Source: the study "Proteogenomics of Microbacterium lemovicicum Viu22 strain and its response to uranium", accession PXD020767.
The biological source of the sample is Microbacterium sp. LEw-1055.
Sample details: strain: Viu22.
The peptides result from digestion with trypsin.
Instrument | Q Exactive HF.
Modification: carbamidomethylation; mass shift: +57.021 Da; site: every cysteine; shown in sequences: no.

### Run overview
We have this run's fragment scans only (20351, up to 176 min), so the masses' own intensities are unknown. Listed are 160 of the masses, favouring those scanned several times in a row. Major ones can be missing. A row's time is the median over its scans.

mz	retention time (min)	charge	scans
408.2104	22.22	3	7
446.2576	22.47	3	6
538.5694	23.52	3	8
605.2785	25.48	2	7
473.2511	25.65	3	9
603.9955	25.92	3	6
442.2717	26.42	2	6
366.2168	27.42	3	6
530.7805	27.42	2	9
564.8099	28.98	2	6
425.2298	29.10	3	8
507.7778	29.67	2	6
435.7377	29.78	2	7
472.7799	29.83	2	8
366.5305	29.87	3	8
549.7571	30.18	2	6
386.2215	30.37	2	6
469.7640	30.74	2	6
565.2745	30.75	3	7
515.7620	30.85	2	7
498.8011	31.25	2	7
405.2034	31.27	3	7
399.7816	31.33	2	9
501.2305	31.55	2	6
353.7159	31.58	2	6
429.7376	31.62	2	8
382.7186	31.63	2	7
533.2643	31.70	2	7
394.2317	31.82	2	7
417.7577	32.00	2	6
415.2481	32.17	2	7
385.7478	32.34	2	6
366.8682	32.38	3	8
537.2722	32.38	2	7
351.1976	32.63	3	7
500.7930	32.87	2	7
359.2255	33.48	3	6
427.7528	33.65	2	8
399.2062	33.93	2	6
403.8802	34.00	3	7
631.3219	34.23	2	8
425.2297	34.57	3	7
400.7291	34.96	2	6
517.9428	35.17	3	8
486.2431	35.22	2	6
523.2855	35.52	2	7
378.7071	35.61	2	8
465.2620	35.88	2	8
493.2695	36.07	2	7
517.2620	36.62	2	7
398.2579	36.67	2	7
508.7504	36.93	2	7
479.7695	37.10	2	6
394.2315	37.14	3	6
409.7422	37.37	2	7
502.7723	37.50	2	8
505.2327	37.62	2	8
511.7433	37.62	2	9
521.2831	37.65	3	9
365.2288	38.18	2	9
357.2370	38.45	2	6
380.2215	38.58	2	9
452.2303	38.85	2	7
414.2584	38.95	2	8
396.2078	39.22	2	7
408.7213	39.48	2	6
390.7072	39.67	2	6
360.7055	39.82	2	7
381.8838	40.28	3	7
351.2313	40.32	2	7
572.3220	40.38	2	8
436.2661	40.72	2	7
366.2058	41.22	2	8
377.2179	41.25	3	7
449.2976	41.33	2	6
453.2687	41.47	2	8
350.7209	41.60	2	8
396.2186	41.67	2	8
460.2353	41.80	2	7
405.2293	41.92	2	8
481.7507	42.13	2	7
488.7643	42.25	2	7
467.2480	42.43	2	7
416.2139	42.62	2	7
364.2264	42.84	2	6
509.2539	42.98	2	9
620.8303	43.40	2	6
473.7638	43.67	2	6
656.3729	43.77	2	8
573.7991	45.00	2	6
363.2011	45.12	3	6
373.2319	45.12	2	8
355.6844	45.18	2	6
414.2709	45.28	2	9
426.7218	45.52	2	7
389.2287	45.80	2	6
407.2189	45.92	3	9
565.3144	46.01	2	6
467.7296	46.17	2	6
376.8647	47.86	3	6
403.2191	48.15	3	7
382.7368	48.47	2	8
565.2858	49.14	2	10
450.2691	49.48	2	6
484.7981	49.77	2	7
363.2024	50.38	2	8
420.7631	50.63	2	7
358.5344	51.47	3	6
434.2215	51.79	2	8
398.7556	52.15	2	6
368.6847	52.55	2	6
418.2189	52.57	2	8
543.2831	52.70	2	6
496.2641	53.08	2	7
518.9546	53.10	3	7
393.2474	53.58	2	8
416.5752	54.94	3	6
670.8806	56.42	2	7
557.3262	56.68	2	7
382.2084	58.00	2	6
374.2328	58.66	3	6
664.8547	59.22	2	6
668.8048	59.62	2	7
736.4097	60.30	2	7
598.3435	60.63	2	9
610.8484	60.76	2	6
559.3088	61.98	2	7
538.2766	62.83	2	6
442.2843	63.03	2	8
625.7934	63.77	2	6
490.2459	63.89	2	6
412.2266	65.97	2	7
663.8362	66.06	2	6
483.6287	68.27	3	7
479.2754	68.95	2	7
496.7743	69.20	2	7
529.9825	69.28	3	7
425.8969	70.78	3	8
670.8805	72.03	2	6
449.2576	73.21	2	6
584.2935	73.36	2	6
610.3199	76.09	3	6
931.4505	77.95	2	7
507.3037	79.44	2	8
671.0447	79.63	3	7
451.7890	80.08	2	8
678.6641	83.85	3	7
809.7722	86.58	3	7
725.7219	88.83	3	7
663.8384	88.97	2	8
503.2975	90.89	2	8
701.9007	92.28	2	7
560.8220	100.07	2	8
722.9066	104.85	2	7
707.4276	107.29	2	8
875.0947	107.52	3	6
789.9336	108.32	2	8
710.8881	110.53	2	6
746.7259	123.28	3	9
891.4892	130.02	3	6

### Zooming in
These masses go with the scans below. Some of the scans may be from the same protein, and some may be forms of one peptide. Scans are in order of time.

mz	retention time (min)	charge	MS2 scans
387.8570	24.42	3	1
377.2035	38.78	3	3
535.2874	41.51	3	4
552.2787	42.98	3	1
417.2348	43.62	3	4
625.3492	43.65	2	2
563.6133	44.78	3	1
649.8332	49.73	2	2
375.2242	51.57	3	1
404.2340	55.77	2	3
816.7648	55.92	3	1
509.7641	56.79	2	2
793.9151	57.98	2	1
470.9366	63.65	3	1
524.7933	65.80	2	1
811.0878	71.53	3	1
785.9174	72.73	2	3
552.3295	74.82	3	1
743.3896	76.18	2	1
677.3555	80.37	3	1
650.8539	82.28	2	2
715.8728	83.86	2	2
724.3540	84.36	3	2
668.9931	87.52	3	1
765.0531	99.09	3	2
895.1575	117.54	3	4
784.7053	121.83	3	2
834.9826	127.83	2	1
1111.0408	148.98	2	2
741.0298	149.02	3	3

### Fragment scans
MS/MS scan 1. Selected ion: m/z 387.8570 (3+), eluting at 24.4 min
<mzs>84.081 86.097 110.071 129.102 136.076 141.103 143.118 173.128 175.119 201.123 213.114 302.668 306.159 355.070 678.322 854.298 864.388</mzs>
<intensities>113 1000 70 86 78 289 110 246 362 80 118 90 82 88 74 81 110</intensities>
Explained peaks: 175.119 y(1) +R, 306.159 y(2) +M, 678.322 y(5) +DEK, 864.388 y(7) +AD, 201.123 b(2) +LS, 173.128 a(2), 84.081 immonium K-17, 86.097 immonium L/I
Candidate: LSPADDEKMR (firm)

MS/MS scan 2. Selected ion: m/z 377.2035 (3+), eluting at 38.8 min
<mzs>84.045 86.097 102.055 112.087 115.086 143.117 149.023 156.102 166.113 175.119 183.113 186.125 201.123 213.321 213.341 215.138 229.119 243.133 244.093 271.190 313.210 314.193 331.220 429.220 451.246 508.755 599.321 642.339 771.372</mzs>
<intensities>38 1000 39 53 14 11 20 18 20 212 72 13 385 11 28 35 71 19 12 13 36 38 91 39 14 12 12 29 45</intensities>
Explained peaks: 175.119 y(1) +R, 331.220 y(2) +R, 166.113 y(2)^2, 451.246 y(7)^2, 508.755 y(8)^2 +D, 229.119 b(2) +ID, 313.210 y(2)-18, 314.193 y(2)-17, 429.220 y(3)-17, 771.372 y(6)-17, 201.123 a(2), 215.138 int(IE-28), 243.133 int(IE), 244.093 int(EN), 84.045 immonium E-18, 86.097 immonium L/I, 102.055 immonium E, 112.087 immonium R-17
Candidate: IDIENVDRR (firm)

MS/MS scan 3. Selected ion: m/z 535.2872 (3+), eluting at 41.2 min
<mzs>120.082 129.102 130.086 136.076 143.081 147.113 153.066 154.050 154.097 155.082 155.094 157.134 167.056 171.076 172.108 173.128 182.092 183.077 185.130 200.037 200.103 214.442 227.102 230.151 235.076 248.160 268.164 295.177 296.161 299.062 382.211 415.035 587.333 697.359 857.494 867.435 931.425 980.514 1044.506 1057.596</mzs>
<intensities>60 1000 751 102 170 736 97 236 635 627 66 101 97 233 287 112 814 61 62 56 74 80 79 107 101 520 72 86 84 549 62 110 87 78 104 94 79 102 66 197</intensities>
Explained peaks: 147.113 y(1) +K, 248.160 y(2) +T, 587.333 y(5) +PEI, 857.494 y(7) +NR, 1057.596 y(9) +SI, 200.103 b(2) +QA, 129.102 y(1)-18, 130.086 y(1)-17, 230.151 y(2)-18, 182.092 b(2)-18, 183.077 b(2)-17, 295.177 b(3)-18, 296.161 b(3)-17, 382.211 b(4)-18, 172.108 a(2), 157.134 int(AI-28), 185.130 int(AI), 227.102 int(PE), 235.076 int(SM[Oxidation])
Candidate: QAISM[Oxidation]SINRPEITK (good)

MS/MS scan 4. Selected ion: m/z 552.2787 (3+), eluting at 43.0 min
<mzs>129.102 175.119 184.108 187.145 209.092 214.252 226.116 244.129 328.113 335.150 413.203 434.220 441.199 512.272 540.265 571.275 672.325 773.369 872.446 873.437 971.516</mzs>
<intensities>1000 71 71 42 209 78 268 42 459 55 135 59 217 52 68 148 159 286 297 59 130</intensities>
Explained peaks: 175.119 y(1) +R, 335.150 y(2) +C, 434.220 y(3) +V, 571.275 y(4) +H, 672.325 y(5) +T, 773.369 y(6) +T, 872.446 y(7) +V, 971.516 y(8) +V, 244.129 b(2) +DK, 226.116 b(2)-18, 328.113 int(PDD), 441.199 int(PDDL), 540.265 int(PDDLV)
Candidate: DKPDDLVVTTHVCR (firm)

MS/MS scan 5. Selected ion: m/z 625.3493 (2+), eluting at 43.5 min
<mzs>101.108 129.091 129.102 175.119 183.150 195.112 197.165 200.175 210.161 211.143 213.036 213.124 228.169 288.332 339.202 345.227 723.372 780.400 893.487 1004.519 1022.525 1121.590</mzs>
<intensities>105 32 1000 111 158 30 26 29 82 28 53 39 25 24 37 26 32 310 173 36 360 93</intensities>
Explained peaks: 175.119 y(1) +R, 345.227 y(3) +GI, 723.372 y(6) +SYQ, 780.400 y(7) +G, 893.487 y(8) +I, 1022.525 y(9) +E, 1121.590 y(10) +V, 228.169 b(2) +KV, 1004.519 y(9)-18, 210.161 b(2)-18, 211.143 b(2)-17, 339.202 b(3)-18, 101.108 a(1), 200.175 a(2)
Candidate: KVEIGSYQGIR (firm)

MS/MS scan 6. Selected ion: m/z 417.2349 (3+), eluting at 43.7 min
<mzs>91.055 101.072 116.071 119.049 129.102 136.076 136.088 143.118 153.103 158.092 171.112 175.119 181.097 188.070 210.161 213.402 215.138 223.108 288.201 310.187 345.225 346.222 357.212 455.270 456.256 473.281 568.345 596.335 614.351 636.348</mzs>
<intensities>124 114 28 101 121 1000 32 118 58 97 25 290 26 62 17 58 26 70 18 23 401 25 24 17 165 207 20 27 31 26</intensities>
Explained peaks: 175.119 y(1) +R, 288.201 y(2) +I, 345.225 y(3) +G, 473.281 y(4) +Q, 636.348 y(5) +Y, 357.212 b(3) +KVE, 614.351 b(6) +IGS, 158.092 y(1)-17, 455.270 y(4)-18, 456.256 y(4)-17, 210.161 b(2)-18, 596.335 b(6)-18, 143.118 int(IG-28), 171.112 int(IG), 101.072 immonium Q, 136.076 immonium Y
Candidate: KVEIGSYQGIR (firm)

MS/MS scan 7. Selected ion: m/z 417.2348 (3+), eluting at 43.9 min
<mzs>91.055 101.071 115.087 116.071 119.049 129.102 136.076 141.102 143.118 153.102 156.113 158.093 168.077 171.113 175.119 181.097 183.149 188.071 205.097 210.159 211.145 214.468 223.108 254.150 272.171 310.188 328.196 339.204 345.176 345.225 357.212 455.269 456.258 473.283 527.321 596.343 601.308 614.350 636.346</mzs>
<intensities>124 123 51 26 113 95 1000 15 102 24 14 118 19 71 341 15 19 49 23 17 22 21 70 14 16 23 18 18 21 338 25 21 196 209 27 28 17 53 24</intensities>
Same precursor as scan 6 and at about the same time. The peaks in common include that scan's b(3), b(6), y(1), y(3), y(4) and y(5).
Explained peaks: 175.119 y(1) +R, 345.225 y(3) +GI, 473.283 y(4) +Q, 636.346 y(5) +Y, 357.212 b(3) +KVE, 527.321 b(5) +IG, 614.350 b(6) +S, 158.093 y(1)-17, 328.196 y(3)-17, 455.269 y(4)-18, 456.258 y(4)-17, 210.159 b(2)-18, 211.145 b(2)-17, 339.204 b(3)-18, 596.343 b(6)-18, 143.118 int(IG-28), 171.113 int(IG), 101.071 immonium Q, 136.076 immonium Y
Candidate: KVEIGSYQGIR (firm)

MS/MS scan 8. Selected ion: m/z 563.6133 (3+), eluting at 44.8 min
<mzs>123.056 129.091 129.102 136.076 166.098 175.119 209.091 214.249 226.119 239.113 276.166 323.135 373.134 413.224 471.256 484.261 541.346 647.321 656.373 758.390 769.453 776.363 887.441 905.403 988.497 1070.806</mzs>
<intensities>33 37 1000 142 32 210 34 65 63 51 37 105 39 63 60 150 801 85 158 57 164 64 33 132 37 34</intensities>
Explained peaks: 175.119 y(1) +R, 276.166 y(2) +T, 413.224 y(3) +H, 484.261 y(4) +A, 647.321 y(5) +Y, 776.363 y(6) +E, 905.403 y(7) +E, 373.134 int(QDE), 136.076 immonium Y
Candidate: AKQDELVEEYAHTR (firm)
Probably co-isolated: DNKLDPVIGR, 2+, precursor 563.81. Ions: 471.256 b(4), 541.346 y(5), 656.373 y(6), 769.453 y(7)

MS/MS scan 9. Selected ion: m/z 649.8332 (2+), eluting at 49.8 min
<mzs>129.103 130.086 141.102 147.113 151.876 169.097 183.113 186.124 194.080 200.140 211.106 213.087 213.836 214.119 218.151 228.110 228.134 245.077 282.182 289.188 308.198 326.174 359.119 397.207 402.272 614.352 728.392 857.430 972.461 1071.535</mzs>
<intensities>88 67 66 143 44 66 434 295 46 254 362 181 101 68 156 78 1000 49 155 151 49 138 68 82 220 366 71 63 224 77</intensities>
Explained peaks: 147.113 y(1) +K, 218.151 y(2) +A, 289.188 y(3) +A, 402.272 y(4) +L, 614.352 y(6) +PD, 728.392 y(7) +N, 857.430 y(8) +E, 972.461 y(9) +D, 1071.535 y(10) +V, 228.134 b(2) +LN, 129.103 y(1)-18, 130.086 y(1)-17, 211.106 b(2)-17, 200.140 a(2), 186.124 int(NV-28), 213.087 int(PD), 214.119 int(NV), 245.077 int(DE), 326.174 int(PDL), 359.119 int(DEN), 397.207 int(PDLA)
Candidate: LNVDENPDLAAK (firm)

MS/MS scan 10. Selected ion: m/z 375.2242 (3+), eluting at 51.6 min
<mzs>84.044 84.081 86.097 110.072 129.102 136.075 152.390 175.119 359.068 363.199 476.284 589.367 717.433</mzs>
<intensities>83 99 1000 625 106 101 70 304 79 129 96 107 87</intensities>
Explained peaks: 175.119 y(1) +R, 363.199 y(3) +ST, 476.284 y(4) +L, 589.367 y(5) +L, 717.433 y(6) +Q, 84.044 immonium Q-17, 86.097 immonium L/I, 110.072 immonium H
Candidate: LGVHQLLSTR (firm)

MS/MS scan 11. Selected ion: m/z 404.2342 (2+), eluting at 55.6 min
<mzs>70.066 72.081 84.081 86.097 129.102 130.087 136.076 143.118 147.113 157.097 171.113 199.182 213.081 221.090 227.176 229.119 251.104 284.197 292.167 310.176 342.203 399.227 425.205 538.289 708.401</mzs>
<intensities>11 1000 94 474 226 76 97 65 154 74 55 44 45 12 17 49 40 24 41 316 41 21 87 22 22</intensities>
Explained peaks: 147.113 y(1) +K, 310.176 y(2) +Y, 425.205 y(3) +D, 538.289 y(4) +I, 708.401 y(6) +GL, 157.097 b(2) +VG, 130.087 y(1)-17, 292.167 y(2)-18, 129.102 a(2), 143.118 int(GL-28), 171.113 int(GL), 199.182 int(LI-28), 227.176 int(LI), 229.119 int(ID), 284.197 int(GLI), 342.203 int(LID), 399.227 int(GLID), 72.081 immonium V, 84.081 immonium K-17, 86.097 immonium L/I, 136.076 immonium Y
Candidate: VGLIDYK (firm)

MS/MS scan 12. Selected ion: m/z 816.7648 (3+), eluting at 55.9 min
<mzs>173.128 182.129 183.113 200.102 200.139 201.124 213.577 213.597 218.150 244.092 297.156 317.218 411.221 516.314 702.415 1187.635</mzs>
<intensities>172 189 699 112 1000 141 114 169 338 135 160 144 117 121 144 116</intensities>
Explained peaks: 218.150 y(2) +AK, 317.218 y(3) +V, 516.314 y(5) +AQ, 702.415 y(7) +SV, 1187.635 y(11), 201.124 y(2)-17, 297.156 b(3)-18, 411.221 b(4)-17, 200.139 a(2), 200.102 int(AQ), 244.092 int(DQ)
Candidate: QVSLLDQDYAKDNKQSVAQVAK (tentative)

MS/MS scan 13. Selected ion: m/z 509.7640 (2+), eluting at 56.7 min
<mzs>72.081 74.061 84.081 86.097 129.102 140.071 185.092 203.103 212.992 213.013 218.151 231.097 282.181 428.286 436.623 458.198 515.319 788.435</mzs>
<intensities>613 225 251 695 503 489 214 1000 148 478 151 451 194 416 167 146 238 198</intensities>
Explained peaks: 218.151 y(2) +AK, 428.286 y(4) +PL, 515.319 y(5) +S, 788.435 y(7) +SW, 231.097 b(2) +TE, 129.102 y(1)-18, 74.061 a(1), 203.103 a(2), 185.092 int(SP), 282.181 int(PLA), 84.081 immonium K-17, 86.097 immonium L/I
Candidate: TESWSPLAK (firm)

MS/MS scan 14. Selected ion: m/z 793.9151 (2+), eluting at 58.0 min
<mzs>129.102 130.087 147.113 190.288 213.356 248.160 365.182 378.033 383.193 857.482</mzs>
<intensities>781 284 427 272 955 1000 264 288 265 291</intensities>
Relative to scan 3, the neutral mass is about 17.02 Da lighter. Recurring here: that scan's y(1), y(2) and y(7).
Explained peaks: 147.113 y(1) +K, 248.160 y(2) +T, 857.482 y(7), 383.193 b(4), 129.102 y(1)-18, 130.087 y(1)-17, 365.182 b(4)-18
Candidate: [Gln->pyro-Glu]-QAISM[Oxidation]SINRPEITK (good)

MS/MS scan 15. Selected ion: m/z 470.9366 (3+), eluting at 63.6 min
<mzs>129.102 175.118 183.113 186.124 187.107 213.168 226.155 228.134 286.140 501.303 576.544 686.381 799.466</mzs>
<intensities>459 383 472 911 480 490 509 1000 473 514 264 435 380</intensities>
Explained peaks: 501.303 y(4), 686.381 y(6) +AN, 799.466 y(7) +L, 228.134 b(2) +LN, 129.102 y(1)-18, 286.140 int(VAD)
Candidate: LNVADVLANPKEK (good)

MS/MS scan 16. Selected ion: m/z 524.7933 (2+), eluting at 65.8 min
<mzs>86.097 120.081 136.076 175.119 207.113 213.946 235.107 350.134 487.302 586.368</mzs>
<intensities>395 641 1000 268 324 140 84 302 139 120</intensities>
Explained peaks: 175.119 y(1) +R, 487.302 y(5), 586.368 y(6) +V, 235.107 b(2) +YA, 350.134 b(3) +D, 207.113 a(2), 86.097 immonium L/I, 136.076 immonium Y
Candidate: YADLVLAAGR (firm)

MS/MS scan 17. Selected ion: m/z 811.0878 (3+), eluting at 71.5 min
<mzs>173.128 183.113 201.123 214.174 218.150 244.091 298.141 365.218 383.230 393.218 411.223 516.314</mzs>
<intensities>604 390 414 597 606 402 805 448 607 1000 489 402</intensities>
Explained peaks: 218.150 y(2) +AK, 516.314 y(5) +AQV, 298.141 b(3) +[Gln->pyro-Glu]-QVS, 411.223 b(4) +L, 201.123 y(2)-17, 393.218 b(4)-18, 183.113 a(2), 383.230 a(4), 244.091 int(DQ)
Candidate: [Gln->pyro-Glu]-QVSLLDQDYAKDNKQSVAQVAK (tentative)

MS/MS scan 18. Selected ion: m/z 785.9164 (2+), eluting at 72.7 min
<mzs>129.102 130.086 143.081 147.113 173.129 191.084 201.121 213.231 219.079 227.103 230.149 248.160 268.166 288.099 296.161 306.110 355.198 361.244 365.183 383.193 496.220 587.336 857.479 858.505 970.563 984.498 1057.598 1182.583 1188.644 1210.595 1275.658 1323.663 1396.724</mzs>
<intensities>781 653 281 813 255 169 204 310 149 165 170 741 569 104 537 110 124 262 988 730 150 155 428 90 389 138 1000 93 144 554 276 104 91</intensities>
Against scan 14, this peptide measures about 16.00 Da lighter. Recurring here: scan 14's b(4), y(1), y(2) and y(7).
Explained peaks: 147.113 y(1) +K, 248.160 y(2) +T, 361.244 y(3) +I, 587.336 y(5) +PE, 857.479 y(7) +NR, 970.563 y(8) +I, 1057.598 y(9) +S, 1188.644 y(10) +M, 1275.658 y(11) +S, 296.161 b(3) +[Gln->pyro-Glu]-QAI, 383.193 b(4) +S, 984.498 b(9), 1210.595 b(11) +PE, 1323.663 b(12) +I, 129.102 y(1)-18, 130.086 y(1)-17, 230.149 y(2)-18, 365.183 b(4)-18, 496.220 b(5)-18, 268.166 a(3), 355.198 a(4), 173.129 int(IS-28), 191.084 int(SM-28), 201.121 int(IS), 219.079 int(SM), 227.103 int(PE), 288.099 int(SMS-18), 306.110 int(SMS)
Candidate: [Gln->pyro-Glu]-QAISMSINRPEITK (firm)

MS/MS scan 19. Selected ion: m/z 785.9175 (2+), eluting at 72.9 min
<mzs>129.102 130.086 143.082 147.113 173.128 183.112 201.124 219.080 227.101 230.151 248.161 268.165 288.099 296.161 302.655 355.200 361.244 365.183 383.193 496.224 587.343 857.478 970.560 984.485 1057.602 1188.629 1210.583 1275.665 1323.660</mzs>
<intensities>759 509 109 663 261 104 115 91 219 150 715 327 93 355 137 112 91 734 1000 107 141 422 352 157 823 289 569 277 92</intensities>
The same precursor as scan 18 and at about the same time. The peaks in common include that scan's y(2), y(3), y(5), y(7), y(8), y(9), y(10) and y(11).
Explained peaks: 147.113 y(1) +K, 248.161 y(2) +T, 361.244 y(3) +I, 587.343 y(5) +PE, 857.478 y(7) +NR, 970.560 y(8) +I, 1057.602 y(9) +S, 1188.629 y(10) +M, 1275.665 y(11) +S, 296.161 b(3) +[Gln->pyro-Glu]-QAI, 383.193 b(4) +S, 984.485 b(9), 1210.583 b(11) +PE, 1323.660 b(12) +I, 129.102 y(1)-18, 130.086 y(1)-17, 230.151 y(2)-18, 365.183 b(4)-18, 496.224 b(5)-18, 268.165 a(3), 355.200 a(4), 173.128 int(IS-28), 183.112 int(IS-18), 201.124 int(IS), 219.080 int(SM), 227.101 int(PE)
Candidate: [Gln->pyro-Glu]-QAISMSINRPEITK (firm)

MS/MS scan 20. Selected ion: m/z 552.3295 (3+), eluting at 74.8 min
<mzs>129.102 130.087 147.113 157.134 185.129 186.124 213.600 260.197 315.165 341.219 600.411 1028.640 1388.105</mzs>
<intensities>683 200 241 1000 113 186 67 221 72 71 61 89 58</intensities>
Explained peaks: 147.113 y(1) +K, 260.197 y(2) +I, 600.411 y(5) +NLI, 1028.640 y(9), 185.129 b(2) +AL, 129.102 y(1)-18, 130.087 y(1)-17, 157.134 a(2), 186.124 int(GK), 315.165 int(EGK), 341.219 int(LNL)
Candidate: ALQEGKVESLNLIIK (good)

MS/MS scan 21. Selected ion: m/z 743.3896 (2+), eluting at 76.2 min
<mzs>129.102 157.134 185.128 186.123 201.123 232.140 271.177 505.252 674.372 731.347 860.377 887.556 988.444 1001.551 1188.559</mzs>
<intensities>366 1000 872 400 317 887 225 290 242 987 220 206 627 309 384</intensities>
Explained peaks: 505.252 y(4), 731.347 y(6) +PE, 988.444 y(8) +QE, 1188.559 y(10) +SL, 185.128 b(2) +AI, 157.134 a(2), 201.123 int(LS)
Candidate: AILSLQEPEAMQR (firm)

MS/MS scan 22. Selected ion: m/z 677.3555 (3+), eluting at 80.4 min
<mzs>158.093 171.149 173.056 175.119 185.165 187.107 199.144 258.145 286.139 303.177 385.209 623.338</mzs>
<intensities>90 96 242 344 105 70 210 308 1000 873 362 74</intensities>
Explained peaks: 175.119 y(1) +R, 303.177 y(3) +AG, 623.338 y(11)^2, 173.056 b(2) +DG, 286.139 b(3) +L, 385.209 b(4) +V, 158.093 y(1)-17, 258.145 a(3), 171.149 int(VV-28), 187.107 int(VS), 199.144 int(VV)
Candidate: DGLVVVSDDRTLQLTDAGR (good)

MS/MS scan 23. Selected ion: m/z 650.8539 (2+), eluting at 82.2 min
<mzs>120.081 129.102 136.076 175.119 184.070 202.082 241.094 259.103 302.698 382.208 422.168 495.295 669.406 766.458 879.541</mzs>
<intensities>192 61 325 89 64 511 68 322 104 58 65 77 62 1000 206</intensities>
Explained peaks: 175.119 y(1) +R, 669.406 y(6), 766.458 y(7) +P, 879.541 y(8) +L, 202.082 b(2) +NS, 259.103 b(3) +G, 422.168 b(4) +Y, 184.070 b(2)-18, 241.094 b(3)-18, 382.208 int(PGIN), 495.295 int(PGINL), 136.076 immonium Y
Candidate: NSGYLPGINLPR (firm)

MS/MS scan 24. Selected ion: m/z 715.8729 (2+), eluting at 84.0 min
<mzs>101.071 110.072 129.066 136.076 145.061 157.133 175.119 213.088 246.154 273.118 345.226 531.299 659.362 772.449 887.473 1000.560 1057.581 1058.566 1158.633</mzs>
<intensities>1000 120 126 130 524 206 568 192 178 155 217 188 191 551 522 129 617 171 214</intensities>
Explained peaks: 175.119 y(1) +R, 246.154 y(2) +A, 345.226 y(3) +V, 531.299 y(4) +W, 659.362 y(5) +Q, 772.449 y(6) +L, 887.473 y(7) +D, 1000.560 y(8) +L, 1057.581 y(9) +G, 1158.633 y(10) +T, 145.061 b(2) +SG, 273.118 b(3) +Q, 101.071 immonium Q
Candidate: SGQTGLDLQWVAR (firm)

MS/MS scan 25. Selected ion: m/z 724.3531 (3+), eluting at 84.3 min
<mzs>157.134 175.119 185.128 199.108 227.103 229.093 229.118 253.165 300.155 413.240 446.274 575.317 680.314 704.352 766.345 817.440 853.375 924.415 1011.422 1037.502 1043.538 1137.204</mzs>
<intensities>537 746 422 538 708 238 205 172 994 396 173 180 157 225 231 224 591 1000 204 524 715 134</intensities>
Explained peaks: 175.119 y(1) +R, 446.274 y(4) +SLA, 575.317 y(5) +E, 704.352 y(6) +E, 817.440 y(7) +L, 1043.538 y(9) +PE, 229.093 b(2) +NN, 680.314 b(6), 1011.422 b(9)-18
Candidate: NNLSNHFDSVPELEESLAR (good)

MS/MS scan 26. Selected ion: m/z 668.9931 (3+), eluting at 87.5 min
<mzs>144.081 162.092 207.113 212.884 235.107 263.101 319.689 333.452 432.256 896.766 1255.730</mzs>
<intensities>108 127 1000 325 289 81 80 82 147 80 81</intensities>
Explained peaks: 432.256 y(3) +ERK, 235.107 b(2) +SF, 207.113 a(2), 263.101 int(FD)
Candidate: SFDFNLQQYTITDERK (tentative)

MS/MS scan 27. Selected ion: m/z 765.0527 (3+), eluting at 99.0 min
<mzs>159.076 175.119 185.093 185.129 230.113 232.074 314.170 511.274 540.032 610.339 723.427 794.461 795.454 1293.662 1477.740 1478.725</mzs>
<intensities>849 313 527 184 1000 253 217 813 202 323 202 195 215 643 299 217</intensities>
Explained peaks: 175.119 y(1) +R, 511.274 y(5), 610.339 y(6) +V, 723.427 y(7) +L, 794.461 y(8) +A, 1293.662 y(13), 1477.740 y(15) +PS, 159.076 b(2) +SA, 230.113 b(3) +A, 185.093 int(PS), 185.129 int(AL), 232.074 int(AC), 314.170 int(ALE)
Candidate: SAALEIACPSPEAAMALVGAAHR (good)

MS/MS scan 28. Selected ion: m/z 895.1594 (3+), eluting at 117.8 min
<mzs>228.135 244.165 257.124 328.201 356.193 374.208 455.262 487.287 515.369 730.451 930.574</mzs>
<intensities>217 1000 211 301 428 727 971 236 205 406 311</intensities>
Explained peaks: 244.165 y(2) +PK, 730.451 y(6), 930.574 y(8) +SL, 228.135 b(3) +GAV, 356.193 b(5) +GA, 455.262 b(6) +V, 328.201 a(5), 374.208 int(LPY)
Candidate: GAVGAVVGTEDASAVSPTALSLPYILPK (tentative)

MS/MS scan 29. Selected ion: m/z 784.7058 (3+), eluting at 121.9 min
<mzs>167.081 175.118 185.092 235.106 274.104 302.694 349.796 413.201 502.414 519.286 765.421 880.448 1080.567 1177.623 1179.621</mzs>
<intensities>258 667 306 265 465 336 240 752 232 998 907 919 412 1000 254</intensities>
Explained peaks: 175.118 y(1) +R, 519.286 y(5), 765.421 y(7) +FV, 880.448 y(8) +D, 1080.567 y(10) +SI, 1177.623 y(11) +P, 274.104 b(3) +SAD, 167.081 int(PS-18), 185.092 int(PS), 413.201 int(PSID)
Candidate: SADFFDVETYPSIDFVSTGVR (good)

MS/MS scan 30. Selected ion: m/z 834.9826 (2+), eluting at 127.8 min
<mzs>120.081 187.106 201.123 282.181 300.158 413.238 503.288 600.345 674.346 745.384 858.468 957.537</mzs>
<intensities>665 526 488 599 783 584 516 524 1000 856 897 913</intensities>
Explained peaks: 503.288 y(5), 674.346 y(7) +GN, 745.384 y(8) +A, 858.468 y(9) +L, 957.537 y(10) +V, 187.106 b(2) +VS, 282.181 b(3)-18, 201.123 int(SL), 300.158 int(LAD), 413.238 int(LADL)
Candidate: VSLADLIVLAGNAGVEK (good)

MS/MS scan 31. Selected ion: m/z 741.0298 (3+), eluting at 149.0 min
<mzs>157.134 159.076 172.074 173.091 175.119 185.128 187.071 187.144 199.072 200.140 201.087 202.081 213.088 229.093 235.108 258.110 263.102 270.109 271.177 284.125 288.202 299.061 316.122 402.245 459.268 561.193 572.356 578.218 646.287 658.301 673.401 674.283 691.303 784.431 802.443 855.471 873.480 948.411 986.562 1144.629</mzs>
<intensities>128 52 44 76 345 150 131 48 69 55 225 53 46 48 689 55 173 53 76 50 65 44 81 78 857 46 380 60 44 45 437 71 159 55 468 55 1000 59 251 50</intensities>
Explained peaks: 175.119 y(1) +R, 288.202 y(2) +L, 402.245 y(3) +N, 459.268 y(4) +G, 572.356 y(5) +I, 673.401 y(6) +T, 802.443 y(7) +E, 873.480 y(8) +A, 986.562 y(9) +I, 1144.629 y(11) +SA, 263.102 b(2) +DF, 578.218 b(5) +SNN, 691.303 b(6) +I, 948.411 b(9) +ADA, 271.177 y(2)-17, 784.431 y(7)-18, 855.471 y(8)-18, 561.193 b(5)-17, 674.283 b(6)-17, 235.108 a(2), 157.134 int(IA-28), 159.076 int(SA), 173.091 int(AE-28), 185.128 int(IA), 187.071 int(AD), 201.087 int(AE), 202.081 int(SN), 229.093 int(NN), 258.110 int(ADA)
Candidate: DFSNNIADAESAIAETIGNLR (firm)

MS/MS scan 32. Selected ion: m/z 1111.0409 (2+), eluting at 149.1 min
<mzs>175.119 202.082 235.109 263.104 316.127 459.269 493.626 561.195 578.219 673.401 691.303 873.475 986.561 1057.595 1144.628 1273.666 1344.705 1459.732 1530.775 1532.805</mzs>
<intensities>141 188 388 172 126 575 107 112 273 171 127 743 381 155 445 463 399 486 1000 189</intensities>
The same neutral mass as scan 31, in a different charge state and at about the same time. Shared peaks include scan 31's b(5), b(6), y(1), y(4), y(6), y(8), y(9) and y(11).
Explained peaks: 175.119 y(1) +R, 459.269 y(4) +GNL, 673.401 y(6) +TI, 873.475 y(8) +AE, 986.561 y(9) +I, 1057.595 y(10) +A, 1144.628 y(11) +S, 1273.666 y(12) +E, 1344.705 y(13) +A, 1459.732 y(14) +D, 1530.775 y(15) +A, 263.104 b(2) +DF, 578.219 b(5) +SNN, 691.303 b(6) +I, 561.195 b(5)-17, 235.109 a(2), 202.082 int(SN), 316.127 int(SNN)
Candidate: DFSNNIADAESAIAETIGNLR (firm)

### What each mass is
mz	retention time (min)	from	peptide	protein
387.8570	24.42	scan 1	LSPADDEKMR	-
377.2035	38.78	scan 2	IDIENVDRR	-
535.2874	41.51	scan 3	QAISM[Oxidation]SINRPEITK	-
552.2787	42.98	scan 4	DKPDDLVVTTHVCR	-
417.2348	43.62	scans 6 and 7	KVEIGSYQGIR	-
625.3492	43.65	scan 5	KVEIGSYQGIR	-
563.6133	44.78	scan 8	AKQDELVEEYAHTR	-
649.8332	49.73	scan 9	LNVDENPDLAAK	-
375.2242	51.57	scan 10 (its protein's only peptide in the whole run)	LGVHQLLSTR	Methyltransferase (A0A147F2A8) (rests on one peptide)
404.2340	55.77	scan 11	VGLIDYK	-
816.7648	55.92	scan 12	QVSLLDQDYAKDNKQSVAQVAK (uncertain)	-
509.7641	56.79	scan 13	TESWSPLAK	-
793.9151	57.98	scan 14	[Gln->pyro-Glu]-QAISM[Oxidation]SINRPEITK	-
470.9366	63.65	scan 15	LNVADVLANPKEK	-
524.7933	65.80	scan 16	YADLVLAAGR	-
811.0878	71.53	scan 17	[Gln->pyro-Glu]-QVSLLDQDYAKDNKQSVAQVAK (uncertain)	-
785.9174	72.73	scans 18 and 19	[Gln->pyro-Glu]-QAISMSINRPEITK	-
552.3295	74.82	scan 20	ALQEGKVESLNLIIK	-
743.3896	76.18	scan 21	AILSLQEPEAMQR	-
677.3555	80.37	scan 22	DGLVVVSDDRTLQLTDAGR	-
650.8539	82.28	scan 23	NSGYLPGINLPR	-
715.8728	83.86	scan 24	SGQTGLDLQWVAR	-
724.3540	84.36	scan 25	NNLSNHFDSVPELEESLAR	-
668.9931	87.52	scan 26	SFDFNLQQYTITDERK (uncertain)	-
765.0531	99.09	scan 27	SAALEIACPSPEAAMALVGAAHR	-
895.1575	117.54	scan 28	GAVGAVVGTEDASAVSPTALSLPYILPK (uncertain)	-
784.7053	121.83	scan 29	SADFFDVETYPSIDFVSTGVR	-
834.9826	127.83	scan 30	VSLADLIVLAGNAGVEK	-
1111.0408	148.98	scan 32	DFSNNIADAESAIAETIGNLR	-
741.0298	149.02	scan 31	DFSNNIADAESAIAETIGNLR	-